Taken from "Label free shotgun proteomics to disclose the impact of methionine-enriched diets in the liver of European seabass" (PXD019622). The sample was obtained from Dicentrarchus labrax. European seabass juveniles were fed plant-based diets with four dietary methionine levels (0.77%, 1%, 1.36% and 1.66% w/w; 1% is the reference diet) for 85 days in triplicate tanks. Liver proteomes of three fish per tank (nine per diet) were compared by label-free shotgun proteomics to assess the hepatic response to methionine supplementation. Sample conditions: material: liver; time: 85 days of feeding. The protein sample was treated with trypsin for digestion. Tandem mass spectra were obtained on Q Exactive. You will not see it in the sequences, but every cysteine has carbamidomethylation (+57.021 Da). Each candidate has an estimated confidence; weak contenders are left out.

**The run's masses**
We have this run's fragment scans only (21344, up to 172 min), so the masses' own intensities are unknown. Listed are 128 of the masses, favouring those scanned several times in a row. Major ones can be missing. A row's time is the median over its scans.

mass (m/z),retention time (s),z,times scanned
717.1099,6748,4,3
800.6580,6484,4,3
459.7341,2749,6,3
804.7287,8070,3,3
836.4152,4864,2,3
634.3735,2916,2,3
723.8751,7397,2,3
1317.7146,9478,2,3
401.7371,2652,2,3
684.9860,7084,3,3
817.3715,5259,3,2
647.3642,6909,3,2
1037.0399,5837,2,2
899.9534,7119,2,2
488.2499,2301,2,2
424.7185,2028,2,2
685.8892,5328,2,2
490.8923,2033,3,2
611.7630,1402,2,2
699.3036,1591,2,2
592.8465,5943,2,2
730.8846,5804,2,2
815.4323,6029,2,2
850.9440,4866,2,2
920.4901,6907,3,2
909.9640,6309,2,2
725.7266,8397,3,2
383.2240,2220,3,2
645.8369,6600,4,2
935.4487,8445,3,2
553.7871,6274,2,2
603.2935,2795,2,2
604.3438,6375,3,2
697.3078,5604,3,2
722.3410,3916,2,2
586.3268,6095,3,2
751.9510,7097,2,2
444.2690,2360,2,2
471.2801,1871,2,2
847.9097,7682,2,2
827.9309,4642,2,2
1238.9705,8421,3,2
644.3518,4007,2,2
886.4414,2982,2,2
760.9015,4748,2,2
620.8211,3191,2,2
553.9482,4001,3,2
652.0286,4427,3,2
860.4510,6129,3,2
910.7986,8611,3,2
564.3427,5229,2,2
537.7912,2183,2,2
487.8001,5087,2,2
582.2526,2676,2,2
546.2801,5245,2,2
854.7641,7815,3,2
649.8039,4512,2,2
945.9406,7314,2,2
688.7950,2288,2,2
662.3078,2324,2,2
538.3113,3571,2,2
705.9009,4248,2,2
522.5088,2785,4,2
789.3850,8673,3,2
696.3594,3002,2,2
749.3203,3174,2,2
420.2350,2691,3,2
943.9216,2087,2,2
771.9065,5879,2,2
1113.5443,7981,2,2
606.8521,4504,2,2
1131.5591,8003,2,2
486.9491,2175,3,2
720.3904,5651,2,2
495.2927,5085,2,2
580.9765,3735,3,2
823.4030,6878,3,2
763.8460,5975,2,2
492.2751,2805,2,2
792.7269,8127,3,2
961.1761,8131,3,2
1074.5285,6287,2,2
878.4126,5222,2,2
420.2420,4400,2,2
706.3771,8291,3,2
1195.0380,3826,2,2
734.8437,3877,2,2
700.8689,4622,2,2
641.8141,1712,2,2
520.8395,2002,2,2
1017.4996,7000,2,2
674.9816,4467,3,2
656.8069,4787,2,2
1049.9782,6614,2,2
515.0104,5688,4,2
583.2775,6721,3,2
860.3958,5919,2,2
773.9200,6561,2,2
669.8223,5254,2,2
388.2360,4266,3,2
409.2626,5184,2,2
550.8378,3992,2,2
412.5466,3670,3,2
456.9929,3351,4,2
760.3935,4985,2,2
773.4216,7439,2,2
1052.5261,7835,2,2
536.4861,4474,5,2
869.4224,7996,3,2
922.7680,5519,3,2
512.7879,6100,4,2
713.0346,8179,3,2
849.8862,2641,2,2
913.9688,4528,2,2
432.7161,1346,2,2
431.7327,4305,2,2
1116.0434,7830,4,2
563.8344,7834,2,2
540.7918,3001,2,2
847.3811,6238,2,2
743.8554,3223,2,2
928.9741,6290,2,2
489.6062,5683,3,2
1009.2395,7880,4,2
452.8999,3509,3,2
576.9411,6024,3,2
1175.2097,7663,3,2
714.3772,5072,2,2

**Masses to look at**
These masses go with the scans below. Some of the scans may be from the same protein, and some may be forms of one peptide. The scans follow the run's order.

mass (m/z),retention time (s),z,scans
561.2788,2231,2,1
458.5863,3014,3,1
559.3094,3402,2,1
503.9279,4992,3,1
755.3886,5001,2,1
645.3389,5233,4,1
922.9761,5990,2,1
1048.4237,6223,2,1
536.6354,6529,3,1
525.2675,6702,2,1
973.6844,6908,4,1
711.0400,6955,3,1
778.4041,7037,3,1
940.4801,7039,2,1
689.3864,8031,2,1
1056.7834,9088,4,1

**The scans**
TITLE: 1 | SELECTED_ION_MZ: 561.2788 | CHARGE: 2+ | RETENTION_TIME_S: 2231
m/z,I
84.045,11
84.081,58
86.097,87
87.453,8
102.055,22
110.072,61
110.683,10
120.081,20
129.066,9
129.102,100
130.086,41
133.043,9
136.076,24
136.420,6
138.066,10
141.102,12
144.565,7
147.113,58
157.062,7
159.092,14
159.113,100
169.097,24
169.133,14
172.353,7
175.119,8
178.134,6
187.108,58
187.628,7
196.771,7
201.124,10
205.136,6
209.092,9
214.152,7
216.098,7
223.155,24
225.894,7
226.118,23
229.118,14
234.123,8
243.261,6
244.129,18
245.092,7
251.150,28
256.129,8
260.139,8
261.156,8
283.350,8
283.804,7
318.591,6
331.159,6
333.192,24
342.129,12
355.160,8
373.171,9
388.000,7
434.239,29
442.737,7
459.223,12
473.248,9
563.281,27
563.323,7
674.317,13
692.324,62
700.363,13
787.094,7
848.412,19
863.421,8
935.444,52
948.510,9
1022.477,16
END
Interpreted peaks: y1 147.113 | y2 333.192 | y3 434.239 | y4 563.281 | y5 692.324 | y7 848.412 | y8 935.444 | y9 1022.477 | b2 187.108 | b4 331.159 | y1-H2O 129.102 | y1-NH3 130.086 | y5-H2O 674.317 | y8-H2O^2+ 459.223 | b2-H2O 169.097 | b3-H2O 256.129 | a2 159.113 | internal VE-CO 201.124 | internal SGV-H2O 226.118 | internal VE 229.118 | internal SGV 244.129 | internal SGVE 373.171 | immonium E-H2O 84.045 | immonium K-NH3 84.081 | immonium E 102.055 | immonium W 159.092
Shortlist:
1. VSSGVEETWK (firm, 99%)

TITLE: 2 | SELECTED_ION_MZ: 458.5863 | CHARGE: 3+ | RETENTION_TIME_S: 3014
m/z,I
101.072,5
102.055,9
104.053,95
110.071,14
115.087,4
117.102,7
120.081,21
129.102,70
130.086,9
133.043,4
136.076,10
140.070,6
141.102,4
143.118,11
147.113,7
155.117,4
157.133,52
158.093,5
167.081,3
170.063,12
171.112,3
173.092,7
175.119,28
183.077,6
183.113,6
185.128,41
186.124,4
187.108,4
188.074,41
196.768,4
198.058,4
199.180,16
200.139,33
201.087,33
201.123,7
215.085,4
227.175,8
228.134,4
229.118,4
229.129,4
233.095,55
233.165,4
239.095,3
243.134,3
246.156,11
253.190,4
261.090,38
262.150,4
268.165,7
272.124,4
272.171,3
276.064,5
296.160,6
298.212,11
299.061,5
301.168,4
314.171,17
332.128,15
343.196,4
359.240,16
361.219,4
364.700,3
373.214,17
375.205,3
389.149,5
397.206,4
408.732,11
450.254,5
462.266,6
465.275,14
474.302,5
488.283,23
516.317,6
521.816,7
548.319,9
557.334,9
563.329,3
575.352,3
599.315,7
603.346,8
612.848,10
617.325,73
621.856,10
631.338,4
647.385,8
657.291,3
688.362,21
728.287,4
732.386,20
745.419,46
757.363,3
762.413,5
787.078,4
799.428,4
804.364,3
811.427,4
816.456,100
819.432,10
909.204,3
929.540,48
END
Interpreted peaks: y1 175.119 | y2 246.156 | y3 359.240 | y4 488.283 | y5 617.325 | y6 745.419 | y6^2+ 373.214 | y7 816.456 | y7^2+ 408.732 | y8 929.540 | y8^2+ 465.275 | y9^2+ 521.816 | y10^2+ 557.334 | y11^2+ 621.856 | b2 261.090 | b3 332.128 | y1-NH3 158.093 | y2-NH3 229.129 | y5-H2O 599.315 | y6-NH3^2+ 364.700 | y7-NH3 799.428 | y11-H2O^2+ 612.848 | a2 233.095 | internal AI-CO 157.133 | internal EA-CO 173.092 | internal EA-H2O 183.077 | internal AI 185.128 | internal II-CO 199.180 | internal AK 200.139 | internal EA 201.087 | internal II 227.175 | internal EL 243.134 | internal EAI-H2O 296.160 | internal AII 298.212 | internal EAI 314.171 | immonium E 102.055 | immonium M 104.053
Shortlist:
1. MEAIIAKEELAR (firm, 99%)

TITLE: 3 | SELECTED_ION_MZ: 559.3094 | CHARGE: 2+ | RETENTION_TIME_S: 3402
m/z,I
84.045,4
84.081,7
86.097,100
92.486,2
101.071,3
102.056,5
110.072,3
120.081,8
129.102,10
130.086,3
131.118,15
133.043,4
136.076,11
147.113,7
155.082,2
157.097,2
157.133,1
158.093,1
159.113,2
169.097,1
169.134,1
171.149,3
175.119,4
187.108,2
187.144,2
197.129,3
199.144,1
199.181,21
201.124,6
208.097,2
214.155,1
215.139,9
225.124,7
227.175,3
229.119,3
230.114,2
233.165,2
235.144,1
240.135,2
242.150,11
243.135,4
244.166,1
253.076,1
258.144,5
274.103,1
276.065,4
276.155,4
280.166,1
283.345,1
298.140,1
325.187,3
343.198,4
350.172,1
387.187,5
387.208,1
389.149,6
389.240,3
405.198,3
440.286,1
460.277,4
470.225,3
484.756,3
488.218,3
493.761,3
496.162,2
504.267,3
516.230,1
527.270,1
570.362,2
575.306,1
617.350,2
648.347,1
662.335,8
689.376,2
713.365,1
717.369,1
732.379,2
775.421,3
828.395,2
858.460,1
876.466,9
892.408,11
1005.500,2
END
Interpreted peaks: y1 147.113 | y2 276.155 | y3 389.240 | y4 460.277 | y5 575.306 | y6 662.335 | y7 775.421 | y8 876.466 | b2 242.150 | b3 343.198 | y1-H2O 129.102 | y1-NH3 130.086 | y2-H2O 258.144 | y8-H2O 858.460 | y9-H2O^2+ 493.761 | b2-NH3 225.124 | b3-H2O 325.187 | a2 214.155 | internal TI-CO 187.144 | internal TI-H2O 197.129 | internal IS 201.124 | internal TI 215.139 | internal QT 230.114 | internal LE 243.135 | internal SDA 274.103 | internal ISDA 387.187 | immonium E-H2O 84.045 | immonium K-NH3 84.081 | immonium L/I 86.097 | immonium Q 101.071 | immonium E 102.056
Shortlist:
1. LQTISDALEK (firm, 99%)

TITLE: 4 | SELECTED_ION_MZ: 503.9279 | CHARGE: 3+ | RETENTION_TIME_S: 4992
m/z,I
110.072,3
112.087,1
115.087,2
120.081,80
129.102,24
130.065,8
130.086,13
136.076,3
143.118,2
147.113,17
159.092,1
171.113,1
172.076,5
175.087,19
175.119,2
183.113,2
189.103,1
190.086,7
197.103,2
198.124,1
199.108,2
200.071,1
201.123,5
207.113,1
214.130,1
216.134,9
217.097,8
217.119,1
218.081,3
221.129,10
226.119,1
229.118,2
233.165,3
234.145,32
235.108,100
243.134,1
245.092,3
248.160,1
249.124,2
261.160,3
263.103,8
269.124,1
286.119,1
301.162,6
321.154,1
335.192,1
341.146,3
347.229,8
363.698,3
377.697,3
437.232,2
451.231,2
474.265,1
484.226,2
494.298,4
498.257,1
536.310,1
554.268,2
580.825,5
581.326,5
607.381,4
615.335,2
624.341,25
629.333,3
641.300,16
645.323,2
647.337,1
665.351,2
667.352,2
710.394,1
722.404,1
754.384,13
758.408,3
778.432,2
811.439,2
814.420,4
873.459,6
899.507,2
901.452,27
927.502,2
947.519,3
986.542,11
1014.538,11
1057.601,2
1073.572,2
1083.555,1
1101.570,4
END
Interpreted peaks: y1 147.113 | y2 234.145 | y3 347.229 | y4 494.298 | y5 607.381 | y6 722.404 | y8 947.519 | y8^2+ 474.265 | y10^2+ 580.825 | y11^2+ 624.341 | b2 263.103 | y1-H2O 129.102 | y1-NH3 130.086 | y2-H2O 216.134 | y2-NH3 217.119 | y11-H2O^2+ 615.335 | b2-H2O 245.092 | a2 235.108 | parent-NH3^3+ 498.257 | internal IS-H2O 183.113 | internal PQ-CO 198.124 | internal IS 201.123 | internal GR 214.130 | internal PQ 226.119 | internal DL 229.118 | internal LF-CO 233.165 | internal LF 261.160 | internal SGR 301.162 | internal PQD 341.146 | immonium R-NH3 112.087 | immonium F 120.081 | y10^2+ iso1 581.326
Shortlist:
1. DFSGRPQDLFISK (firm, 99%)

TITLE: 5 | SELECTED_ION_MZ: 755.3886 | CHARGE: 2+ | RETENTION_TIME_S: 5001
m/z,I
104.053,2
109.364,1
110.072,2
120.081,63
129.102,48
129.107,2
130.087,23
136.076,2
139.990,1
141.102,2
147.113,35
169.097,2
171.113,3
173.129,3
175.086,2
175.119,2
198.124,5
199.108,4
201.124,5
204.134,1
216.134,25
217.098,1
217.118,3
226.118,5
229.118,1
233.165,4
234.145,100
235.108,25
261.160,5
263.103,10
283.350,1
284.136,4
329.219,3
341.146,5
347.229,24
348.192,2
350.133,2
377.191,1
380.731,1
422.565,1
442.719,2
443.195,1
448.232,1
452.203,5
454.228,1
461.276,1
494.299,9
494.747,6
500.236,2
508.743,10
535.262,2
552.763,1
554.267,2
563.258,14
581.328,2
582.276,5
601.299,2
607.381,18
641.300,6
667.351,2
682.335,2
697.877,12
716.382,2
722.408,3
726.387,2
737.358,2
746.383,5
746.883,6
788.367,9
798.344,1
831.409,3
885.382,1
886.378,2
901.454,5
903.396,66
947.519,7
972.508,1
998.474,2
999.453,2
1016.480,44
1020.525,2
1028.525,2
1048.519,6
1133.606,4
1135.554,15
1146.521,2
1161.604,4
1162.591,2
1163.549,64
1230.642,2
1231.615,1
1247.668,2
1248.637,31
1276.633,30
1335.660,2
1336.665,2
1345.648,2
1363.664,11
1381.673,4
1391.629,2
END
The same neutral mass as scan 4, at another charge and at about the same time. The peaks in common include that scan's b2, y1, y2, y3, y4, y5, y6 and y8.
Interpreted peaks: y1 147.113 | y2 234.145 | y3 347.229 | y4 494.299 | y5 607.381 | y6 722.408 | y8 947.519 | y11 1247.668 | y12^2+ 697.877 | b2 263.103 | b3 350.133 | b5 563.258 | b7 788.367 | b8 903.396 | b8^2+ 452.203 | b9 1016.480 | b9^2+ 508.743 | b10 1163.549 | b10^2+ 582.276 | b11 1276.633 | b12 1363.664 | b12^2+ 682.335 | y1-H2O 129.102 | y1-NH3 130.087 | y2-H2O 216.134 | y2-NH3 217.118 | y3-H2O 329.219 | y11-NH3 1230.642 | b8-H2O 885.382 | b8-NH3 886.378 | b8-H2O^2+ 443.195 | b9-H2O 998.474 | b9-NH3 999.453 | b10-NH3 1146.521 | b12-H2O 1345.648 | a2 235.108 | a5 535.262 | a10 1135.554 | a11 1248.637 | parent-H2O^2+ 746.383 | internal IS-CO 173.129 | internal PQ-CO 198.124 | internal IS 201.124 | internal PQ 226.118 | internal DL 229.118 | internal LF-CO 233.165 | internal LF 261.160 | internal PQD 341.146 | internal FIS 348.192 | internal FSGR 448.232 | internal PQDL 454.228 | internal LFIS 461.276 | internal PQDLF 601.299 | immonium F 120.081 | parent-H2O^2+ iso1 746.883
Shortlist:
1. DFSGRPQDLFISK (firm, 99%)

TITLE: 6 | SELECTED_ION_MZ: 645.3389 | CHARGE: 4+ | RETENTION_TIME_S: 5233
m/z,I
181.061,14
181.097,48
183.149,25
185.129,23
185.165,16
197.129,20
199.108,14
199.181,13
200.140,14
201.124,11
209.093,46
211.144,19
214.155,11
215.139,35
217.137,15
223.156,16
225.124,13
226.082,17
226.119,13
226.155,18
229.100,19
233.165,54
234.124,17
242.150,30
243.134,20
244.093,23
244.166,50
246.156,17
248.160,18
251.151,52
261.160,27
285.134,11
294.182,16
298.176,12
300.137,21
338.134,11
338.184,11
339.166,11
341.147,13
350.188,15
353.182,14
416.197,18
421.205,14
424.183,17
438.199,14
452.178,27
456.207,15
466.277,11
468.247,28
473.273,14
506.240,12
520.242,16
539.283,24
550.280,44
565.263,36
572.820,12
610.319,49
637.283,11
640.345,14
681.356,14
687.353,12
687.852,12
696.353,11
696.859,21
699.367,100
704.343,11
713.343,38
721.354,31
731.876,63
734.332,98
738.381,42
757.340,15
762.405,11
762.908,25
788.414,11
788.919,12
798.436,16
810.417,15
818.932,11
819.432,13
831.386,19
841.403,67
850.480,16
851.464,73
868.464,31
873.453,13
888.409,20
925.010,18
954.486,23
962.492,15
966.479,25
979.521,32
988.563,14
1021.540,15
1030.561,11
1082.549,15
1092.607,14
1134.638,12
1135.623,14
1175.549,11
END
Interpreted peaks: y2 244.166 | y5 473.273 | y7 699.367 | y7^2+ 350.188 | y8 798.436 | y9^2+ 468.247 | y15^2+ 818.932 | y16^2+ 868.464 | y17^2+ 925.010 | y2-H2O 226.155 | y7-H2O 681.356 | y10-H2O 1030.561 | y15-NH3^2+ 810.417 | b2-H2O 209.093 | b3-H2O 338.134 | b4-H2O 452.178 | b5-H2O 565.263 | a2 199.108 | internal SHL 338.184 | internal PEN 341.147 | internal PEGAT 456.207 | y15^2+ iso1 819.432
Shortlist:
1. EPENLFLVNSHLHLHVPEGATPK (good, 90%)

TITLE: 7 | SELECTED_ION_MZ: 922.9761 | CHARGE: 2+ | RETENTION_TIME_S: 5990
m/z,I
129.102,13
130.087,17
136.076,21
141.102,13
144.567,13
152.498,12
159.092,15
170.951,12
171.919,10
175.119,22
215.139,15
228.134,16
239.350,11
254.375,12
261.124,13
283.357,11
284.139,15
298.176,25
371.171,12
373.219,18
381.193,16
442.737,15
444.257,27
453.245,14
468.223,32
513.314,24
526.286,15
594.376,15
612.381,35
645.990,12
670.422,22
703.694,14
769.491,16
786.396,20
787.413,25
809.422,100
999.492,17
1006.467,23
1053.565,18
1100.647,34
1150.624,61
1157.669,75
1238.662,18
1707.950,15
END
Interpreted peaks: y1 175.119 | y3 373.219 | y4 444.257 | y6 670.422 | y7 769.491 | y10 1100.647 | y11 1157.669 | a2 215.139 | immonium Y 136.076
Shortlist:
1. IEDSDQGPYAVILAPTR (good, 90%)

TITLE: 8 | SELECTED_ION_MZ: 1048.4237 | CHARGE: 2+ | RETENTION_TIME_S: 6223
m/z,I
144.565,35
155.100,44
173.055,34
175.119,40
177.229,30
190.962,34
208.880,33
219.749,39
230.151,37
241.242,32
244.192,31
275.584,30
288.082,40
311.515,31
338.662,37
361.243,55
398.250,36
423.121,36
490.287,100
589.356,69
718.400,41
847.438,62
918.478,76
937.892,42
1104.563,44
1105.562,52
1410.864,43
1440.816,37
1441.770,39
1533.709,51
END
Interpreted peaks: y3 361.243 | y4 490.287 | y5 589.356 | y6 718.400 | y7 847.438 | y8 918.478 | y9 1104.563 | y14 1533.709 | b2 173.055 | b3 288.082 | y2-H2O 230.151 | y9 iso1 1105.562
Shortlist:
1. DGDCDGGGEEWAEEVELTK (firm, 99%)

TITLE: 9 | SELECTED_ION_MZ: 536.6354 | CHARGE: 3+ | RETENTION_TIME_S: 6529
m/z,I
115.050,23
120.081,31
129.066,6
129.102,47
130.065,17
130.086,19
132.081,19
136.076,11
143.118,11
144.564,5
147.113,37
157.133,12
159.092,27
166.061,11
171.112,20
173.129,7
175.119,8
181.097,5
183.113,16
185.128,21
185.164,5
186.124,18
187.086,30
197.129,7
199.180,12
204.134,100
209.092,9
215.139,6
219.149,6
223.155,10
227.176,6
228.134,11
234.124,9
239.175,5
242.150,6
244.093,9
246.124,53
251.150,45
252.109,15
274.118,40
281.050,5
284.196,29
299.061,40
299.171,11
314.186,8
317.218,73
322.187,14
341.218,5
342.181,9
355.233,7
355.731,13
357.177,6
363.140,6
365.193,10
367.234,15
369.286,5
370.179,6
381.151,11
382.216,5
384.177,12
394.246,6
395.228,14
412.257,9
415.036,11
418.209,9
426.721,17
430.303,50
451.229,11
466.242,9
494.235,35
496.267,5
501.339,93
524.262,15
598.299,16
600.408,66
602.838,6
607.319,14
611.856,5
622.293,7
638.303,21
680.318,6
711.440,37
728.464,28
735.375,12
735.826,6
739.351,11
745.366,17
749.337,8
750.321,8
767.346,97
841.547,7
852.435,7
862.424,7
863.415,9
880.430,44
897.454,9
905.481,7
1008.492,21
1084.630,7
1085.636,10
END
Interpreted peaks: y1 147.113 | y2 204.134 | y3 317.218 | y4 430.303 | y5 501.339 | y6 600.408 | y7 728.464 | y8 841.547 | y10 1084.630 | b2 274.118 | b4 524.262 | b5 638.303 | b6 767.346 | b6^2+ 384.177 | b7 880.430 | b8 1008.492 | y1-H2O 129.102 | y1-NH3 130.086 | y2-H2O 186.124 | y7-NH3 711.440 | y11-NH3^2+ 602.838 | b6-H2O 749.337 | b6-NH3 750.321 | b7-H2O 862.424 | a2 246.124 | a4 496.267 | a6 739.351 | a7 852.435 | internal VA-CO 143.118 | internal AL-CO 157.133 | internal VA 171.112 | internal AL 185.128 | internal LL-CO 199.180 | internal LH-CO 223.155 | internal LL 227.176 | internal QV 228.134 | internal LQ 242.150 | internal NE 244.093 | internal LH 251.150 | internal HN 252.109 | internal VAL 284.196 | internal QVA 299.171 | internal LQV 341.218 | internal ALLG 355.233 | internal NEL 357.177 | internal HNE-H2O 363.140 | internal LHN 365.193 | internal HNE 381.151 | internal LQVA 412.257 | internal LHNE 494.235 | immonium W 159.092 | y10 iso1 1085.636
Shortlist:
1. SWLHNELQVALLGK (firm, 99%)

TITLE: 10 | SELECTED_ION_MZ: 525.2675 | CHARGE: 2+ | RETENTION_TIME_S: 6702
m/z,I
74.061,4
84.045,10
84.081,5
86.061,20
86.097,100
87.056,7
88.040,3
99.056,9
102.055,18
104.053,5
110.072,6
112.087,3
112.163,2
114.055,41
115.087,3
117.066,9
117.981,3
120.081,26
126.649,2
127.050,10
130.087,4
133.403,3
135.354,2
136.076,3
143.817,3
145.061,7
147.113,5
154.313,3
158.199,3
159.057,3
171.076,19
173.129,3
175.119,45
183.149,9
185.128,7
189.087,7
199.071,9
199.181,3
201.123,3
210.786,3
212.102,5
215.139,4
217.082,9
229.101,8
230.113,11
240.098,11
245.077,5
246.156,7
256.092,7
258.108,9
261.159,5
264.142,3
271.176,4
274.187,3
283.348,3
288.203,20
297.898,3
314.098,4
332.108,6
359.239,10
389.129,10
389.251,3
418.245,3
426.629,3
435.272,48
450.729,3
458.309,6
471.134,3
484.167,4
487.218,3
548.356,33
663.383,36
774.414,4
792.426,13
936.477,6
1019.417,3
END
Interpreted peaks: y1 175.119 | y2 288.203 | y3 435.272 | y4 548.356 | y5 663.383 | y6 792.426 | y8 936.477 | b1 114.055 | b2 171.076 | b3 258.108 | y2-NH3 271.176 | y3-NH3 418.245 | y6-H2O 774.414 | b3-H2O 240.098 | b5-H2O 484.167 | a1 86.061 | a3 230.113 | internal GS-CO 117.066 | internal GS-H2O 127.050 | internal GS 145.061 | internal SE-CO 189.087 | internal SE-H2O 199.071 | internal SE 217.082 | internal ED 245.077 | internal IF 261.159 | internal SED-H2O 314.098 | internal SED 332.108 | internal GSED 389.129 | immonium E-H2O 84.045 | immonium L/I 86.097 | immonium D 88.040 | immonium E 102.055 | immonium R-NH3 112.087 | immonium F 120.081
Shortlist:
1. [Acetyl]-AGSEDIFLR (firm, 99%)

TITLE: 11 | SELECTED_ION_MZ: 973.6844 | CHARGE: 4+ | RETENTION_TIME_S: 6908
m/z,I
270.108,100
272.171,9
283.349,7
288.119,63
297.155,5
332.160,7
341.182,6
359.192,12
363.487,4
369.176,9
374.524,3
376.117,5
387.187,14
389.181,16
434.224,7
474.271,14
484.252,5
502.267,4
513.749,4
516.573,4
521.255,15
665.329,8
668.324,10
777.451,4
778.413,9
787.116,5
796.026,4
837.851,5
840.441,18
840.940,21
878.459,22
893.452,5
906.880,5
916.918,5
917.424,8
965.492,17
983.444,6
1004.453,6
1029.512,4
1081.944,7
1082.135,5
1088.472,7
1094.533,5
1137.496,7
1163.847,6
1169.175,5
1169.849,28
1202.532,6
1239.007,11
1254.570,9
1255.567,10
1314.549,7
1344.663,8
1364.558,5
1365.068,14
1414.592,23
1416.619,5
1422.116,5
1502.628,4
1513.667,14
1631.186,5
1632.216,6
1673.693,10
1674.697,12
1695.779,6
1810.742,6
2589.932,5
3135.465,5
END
Interpreted peaks: y4 434.224 | y5 521.255 | y6 668.324 | y8 878.459 | y9 965.492 | y10 1094.533 | y11 1254.570 | y12 1414.592 | y13 1513.667 | y14 1673.693 | y15 1810.742 | y21^2+ 1239.007 | y23^2+ 1364.558 | y25^2+ 1502.628 | y28^2+ 1631.186 | y30^3+ 1169.175 | b3 288.119 | b4 387.187 | b3-H2O 270.108 | b4-H2O 369.176 | a4 359.192 | internal PFS 332.160 | internal PFSG 389.181 | internal PFSGI 502.267 | internal PFSGIY 665.329 | y11 iso1 1255.567 | y23^2+ iso1 1365.068 | y14 iso1 1674.697
Shortlist:
1. GTEVPFSGIYLNHSEVGMYHCVCCESPLFSSEAK (firm, 99%)

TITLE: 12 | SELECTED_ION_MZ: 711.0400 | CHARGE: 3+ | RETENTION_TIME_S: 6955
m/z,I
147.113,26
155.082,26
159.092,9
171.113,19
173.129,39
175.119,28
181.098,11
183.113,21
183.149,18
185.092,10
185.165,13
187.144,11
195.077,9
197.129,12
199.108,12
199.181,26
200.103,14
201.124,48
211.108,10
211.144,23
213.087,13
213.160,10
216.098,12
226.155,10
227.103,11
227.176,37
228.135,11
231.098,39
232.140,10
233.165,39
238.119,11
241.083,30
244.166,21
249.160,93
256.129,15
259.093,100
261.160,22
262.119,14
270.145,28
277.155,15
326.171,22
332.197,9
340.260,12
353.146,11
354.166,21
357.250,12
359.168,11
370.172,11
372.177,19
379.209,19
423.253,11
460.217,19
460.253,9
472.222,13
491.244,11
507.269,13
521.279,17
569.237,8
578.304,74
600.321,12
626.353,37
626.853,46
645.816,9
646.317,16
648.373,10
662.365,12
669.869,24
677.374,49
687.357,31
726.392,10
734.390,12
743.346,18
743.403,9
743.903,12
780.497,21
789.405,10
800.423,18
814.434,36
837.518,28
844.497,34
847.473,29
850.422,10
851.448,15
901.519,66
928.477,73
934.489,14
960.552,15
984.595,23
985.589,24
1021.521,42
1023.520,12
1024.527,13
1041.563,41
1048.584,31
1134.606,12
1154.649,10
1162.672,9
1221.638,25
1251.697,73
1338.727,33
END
Interpreted peaks: y1 175.119 | y2 232.140 | y3 379.209 | y4 507.269 | y5 578.304 | y6 677.374 | y7 814.434 | y8 928.477 | y9 1041.563 | y9^2+ 521.279 | y10 1154.649 | y11 1251.697 | y11^2+ 626.353 | y12 1338.727 | y12^2+ 669.869 | y13^2+ 743.403 | y14^2+ 800.423 | b2 277.155 | b6 646.317 | y9-NH3 1024.527 | a2 249.160 | internal GPT-H2O 238.119 | internal GPT 256.129 | internal GPTN 370.172 | internal PTNF 460.217 | y11^2+ iso1 626.853 | y13^2+ iso1 743.903
Shortlist:
1. LYGPTNFSPIINHVAQFGR (firm, 99%)
Probable co-eluting peptide: EEIFGPVM[Oxidation]QILK, 2+, precursor 710.38. Ions: y1 147.113 | b2 259.093 | b3 372.177 | y5 648.373 | y7 844.497 | y8 901.519 | y9 1048.584

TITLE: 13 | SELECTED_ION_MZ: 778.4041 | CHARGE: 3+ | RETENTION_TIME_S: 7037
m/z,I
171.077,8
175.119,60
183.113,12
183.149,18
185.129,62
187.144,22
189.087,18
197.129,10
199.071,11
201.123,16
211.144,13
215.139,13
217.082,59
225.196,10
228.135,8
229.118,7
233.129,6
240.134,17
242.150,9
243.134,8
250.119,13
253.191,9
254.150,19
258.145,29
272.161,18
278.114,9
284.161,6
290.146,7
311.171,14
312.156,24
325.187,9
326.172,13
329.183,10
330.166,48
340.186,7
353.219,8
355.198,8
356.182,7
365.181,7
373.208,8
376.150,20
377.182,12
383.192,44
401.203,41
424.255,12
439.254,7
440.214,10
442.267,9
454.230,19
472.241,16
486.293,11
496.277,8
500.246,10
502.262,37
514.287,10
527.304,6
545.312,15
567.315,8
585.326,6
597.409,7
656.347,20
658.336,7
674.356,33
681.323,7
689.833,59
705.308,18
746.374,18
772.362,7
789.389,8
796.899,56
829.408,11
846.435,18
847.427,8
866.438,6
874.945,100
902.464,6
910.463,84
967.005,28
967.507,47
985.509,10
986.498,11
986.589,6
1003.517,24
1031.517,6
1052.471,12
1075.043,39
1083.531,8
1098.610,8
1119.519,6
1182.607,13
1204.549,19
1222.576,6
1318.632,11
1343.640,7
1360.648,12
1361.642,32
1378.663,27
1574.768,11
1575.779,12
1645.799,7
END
Interpreted peaks: y1 175.119 | y2 290.146 | y4 545.312 | y5 674.356 | y6 789.389 | y7 902.464 | y8 1003.517 | y8^2+ 502.262 | y11 1378.663 | y11^2+ 689.833 | y12^2+ 746.374 | y13^2+ 796.899 | y14^2+ 846.435 | y15^2+ 874.945 | y16^2+ 910.463 | y17^2+ 967.005 | y18^2+ 1031.517 | y19^2+ 1075.043 | b2 185.129 | b3 272.161 | b4 401.203 | b5 514.287 | b6 585.326 | y4-H2O 527.304 | y5-H2O 656.347 | y6-NH3 772.362 | y8-H2O 985.509 | y8-NH3 986.498 | y11-H2O 1360.648 | y11-NH3 1361.642 | y11-NH3^2+ 681.323 | y13-H2O 1574.768 | y15-NH3^2+ 866.438 | b3-H2O 254.150 | b4-H2O 383.192 | b5-H2O 496.277 | b6-H2O 567.315 | a4 373.208 | a5 486.293 | internal IS-H2O 183.113 | internal LP-CO 183.149 | internal TL-CO 187.144 | internal SE-CO 189.087 | internal TL-H2O 197.129 | internal SE-H2O 199.071 | internal IS 201.123 | internal LP 211.144 | internal TL 215.139 | internal SE 217.082 | internal AGV 228.135 | internal LD 229.118 | internal GVT-H2O 240.134 | internal LAG 242.150 | internal EL 243.134 | internal GVT 258.145 | internal ISE-H2O 312.156 | internal AGVT 329.183 | internal ISE 330.166 | internal PYD 376.150 | internal DEVR 500.246 | internal PYDTLD 705.308 | y17^2+ iso1 967.507 | y13-H2O iso1 1575.779
Shortlist:
1. AISELAGVTLPYDTLDEVRDR (firm, 99%)

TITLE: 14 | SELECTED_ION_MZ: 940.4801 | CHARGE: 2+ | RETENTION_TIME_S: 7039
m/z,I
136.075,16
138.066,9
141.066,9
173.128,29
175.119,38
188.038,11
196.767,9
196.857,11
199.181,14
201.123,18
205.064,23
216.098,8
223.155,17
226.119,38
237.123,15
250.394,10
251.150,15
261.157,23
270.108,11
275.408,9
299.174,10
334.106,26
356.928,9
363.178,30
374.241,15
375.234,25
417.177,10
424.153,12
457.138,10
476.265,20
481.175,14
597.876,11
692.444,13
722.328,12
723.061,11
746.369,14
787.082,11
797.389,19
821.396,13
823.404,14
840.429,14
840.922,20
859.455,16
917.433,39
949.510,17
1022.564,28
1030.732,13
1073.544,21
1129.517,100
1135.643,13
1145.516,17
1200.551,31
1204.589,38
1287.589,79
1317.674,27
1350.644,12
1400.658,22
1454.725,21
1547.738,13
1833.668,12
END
Interpreted peaks: y2 261.157 | y3 374.241 | y6 746.369 | y7 859.455 | y9 1073.544 | y10 1204.589 | y11 1317.674 | y12 1454.725 | y14^2+ 840.429 | b2 201.123 | a2 173.128
Shortlist:
1. TVPQHIMDVINEELNK (firm, 99%)

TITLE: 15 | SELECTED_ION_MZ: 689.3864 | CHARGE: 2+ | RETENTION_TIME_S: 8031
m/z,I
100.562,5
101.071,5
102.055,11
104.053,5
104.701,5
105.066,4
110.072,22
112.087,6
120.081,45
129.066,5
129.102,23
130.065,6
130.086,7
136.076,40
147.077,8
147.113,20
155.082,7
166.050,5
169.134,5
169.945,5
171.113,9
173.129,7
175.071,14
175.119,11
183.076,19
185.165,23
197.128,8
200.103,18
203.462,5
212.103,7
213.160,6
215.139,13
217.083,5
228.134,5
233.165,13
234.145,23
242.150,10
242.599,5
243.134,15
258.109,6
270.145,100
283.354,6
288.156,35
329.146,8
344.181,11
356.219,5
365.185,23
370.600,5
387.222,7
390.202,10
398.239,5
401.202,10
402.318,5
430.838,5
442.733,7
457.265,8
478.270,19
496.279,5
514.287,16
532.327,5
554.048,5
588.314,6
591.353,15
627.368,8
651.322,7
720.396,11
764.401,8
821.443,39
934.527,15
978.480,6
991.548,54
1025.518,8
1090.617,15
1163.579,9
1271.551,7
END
Interpreted peaks: y1 147.113 | y2 234.145 | y3 365.185 | y4 478.270 | y5 591.353 | y6 720.396 | y7 821.443 | y8 934.527 | y9 991.548 | y9^2+ 496.279 | y10 1090.617 | b2 175.071 | b3 288.156 | b4 387.222 | y1-H2O 129.102 | y1-NH3 130.086 | b3-H2O 270.145 | a2 147.077 | internal GL 171.113 | internal LV-CO 185.165 | internal LT-H2O 197.128 | internal LV 213.160 | internal LT 215.139 | internal EI 243.134 | internal LTE 344.181 | internal EIL 356.219 | internal GLTE 401.202 | internal LTEI 457.265 | immonium E 102.055 | immonium M 104.053
Shortlist:
1. SSLVGLTEILMSK (firm, 99%)

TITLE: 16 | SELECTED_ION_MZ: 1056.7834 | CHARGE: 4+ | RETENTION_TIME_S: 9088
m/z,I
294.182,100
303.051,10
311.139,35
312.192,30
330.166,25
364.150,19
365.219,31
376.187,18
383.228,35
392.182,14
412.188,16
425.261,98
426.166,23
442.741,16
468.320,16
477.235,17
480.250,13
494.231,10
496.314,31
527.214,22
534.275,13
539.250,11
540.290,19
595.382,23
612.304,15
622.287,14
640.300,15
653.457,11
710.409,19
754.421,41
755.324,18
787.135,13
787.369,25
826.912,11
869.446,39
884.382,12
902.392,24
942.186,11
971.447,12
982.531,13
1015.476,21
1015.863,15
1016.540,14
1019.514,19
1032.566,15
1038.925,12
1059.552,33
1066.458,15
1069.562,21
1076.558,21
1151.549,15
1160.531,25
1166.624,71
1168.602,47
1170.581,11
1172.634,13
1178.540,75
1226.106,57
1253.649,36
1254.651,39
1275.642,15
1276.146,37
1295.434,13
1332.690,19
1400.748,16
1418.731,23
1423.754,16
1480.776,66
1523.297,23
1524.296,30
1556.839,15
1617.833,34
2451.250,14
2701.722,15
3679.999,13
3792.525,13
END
Interpreted peaks: -
Shortlist: not identified

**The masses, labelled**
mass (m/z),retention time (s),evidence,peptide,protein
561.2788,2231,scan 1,VSSGVEETWK,"NADH-ubiquinone oxidoreductase 75 kDa subunit, mitochondrial (A0A8C4ES99)"
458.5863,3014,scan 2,MEAIIAKEELAR,ezra
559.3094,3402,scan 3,LQTISDALEK,glb1
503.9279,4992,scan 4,DFSGRPQDLFISK,Cytochrome P450 2F2-like (A0A8P4G8B7)
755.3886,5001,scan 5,DFSGRPQDLFISK,Cytochrome P450 2F2-like (A0A8P4G8B7)
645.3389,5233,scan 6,EPENLFLVNSHLHLHVPEGATPK,LONP1
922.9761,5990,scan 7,IEDSDQGPYAVILAPTR,ddx23
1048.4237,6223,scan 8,DGDCDGGGEEWAEEVELTK,CPPED1
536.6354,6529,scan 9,SWLHNELQVALLGK,"NADH-ubiquinone oxidoreductase 75 kDa subunit, mitochondrial (A0A8C4ES99)"
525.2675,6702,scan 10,[Acetyl]-AGSEDIFLR,CPPED1
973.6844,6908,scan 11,GTEVPFSGIYLNHSEVGMYHCVCCESPLFSSEAK,armc3
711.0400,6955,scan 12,LYGPTNFSPIINHVAQFGR,Copine-3 (A0A8C4H6K2)
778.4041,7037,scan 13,AISELAGVTLPYDTLDEVRDR,"NADH-ubiquinone oxidoreductase 75 kDa subunit, mitochondrial (A0A8C4ES99)"
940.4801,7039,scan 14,TVPQHIMDVINEELNK,LONP1
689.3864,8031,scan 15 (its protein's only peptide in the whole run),SSLVGLTEILMSK,myo1hb (rests on one peptide)
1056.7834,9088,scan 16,unassigned,-

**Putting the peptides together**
- Scans 1, 9 and 13: 3 peptides of NADH-ubiquinone oxidoreductase 75 kDa subunit, mitochondrial (A0A8C4ES99). These scans cover residues 428-441, 509-518 and 632-652 of its 734 residues.
- Scans 6 and 14: 2 peptides of Lon protease homolog, mitochondrial (LONP1, A0A8P4G4S7). These scans cover residues 483-498 and 882-904 of its 1005 residues.
- Scans 8 and 10: 2 peptides of Serine/threonine-protein phosphatase CPPED1 (CPPED1, E6ZGN9). These scans cover residues 2-10 and 55-73 of its 319 residues.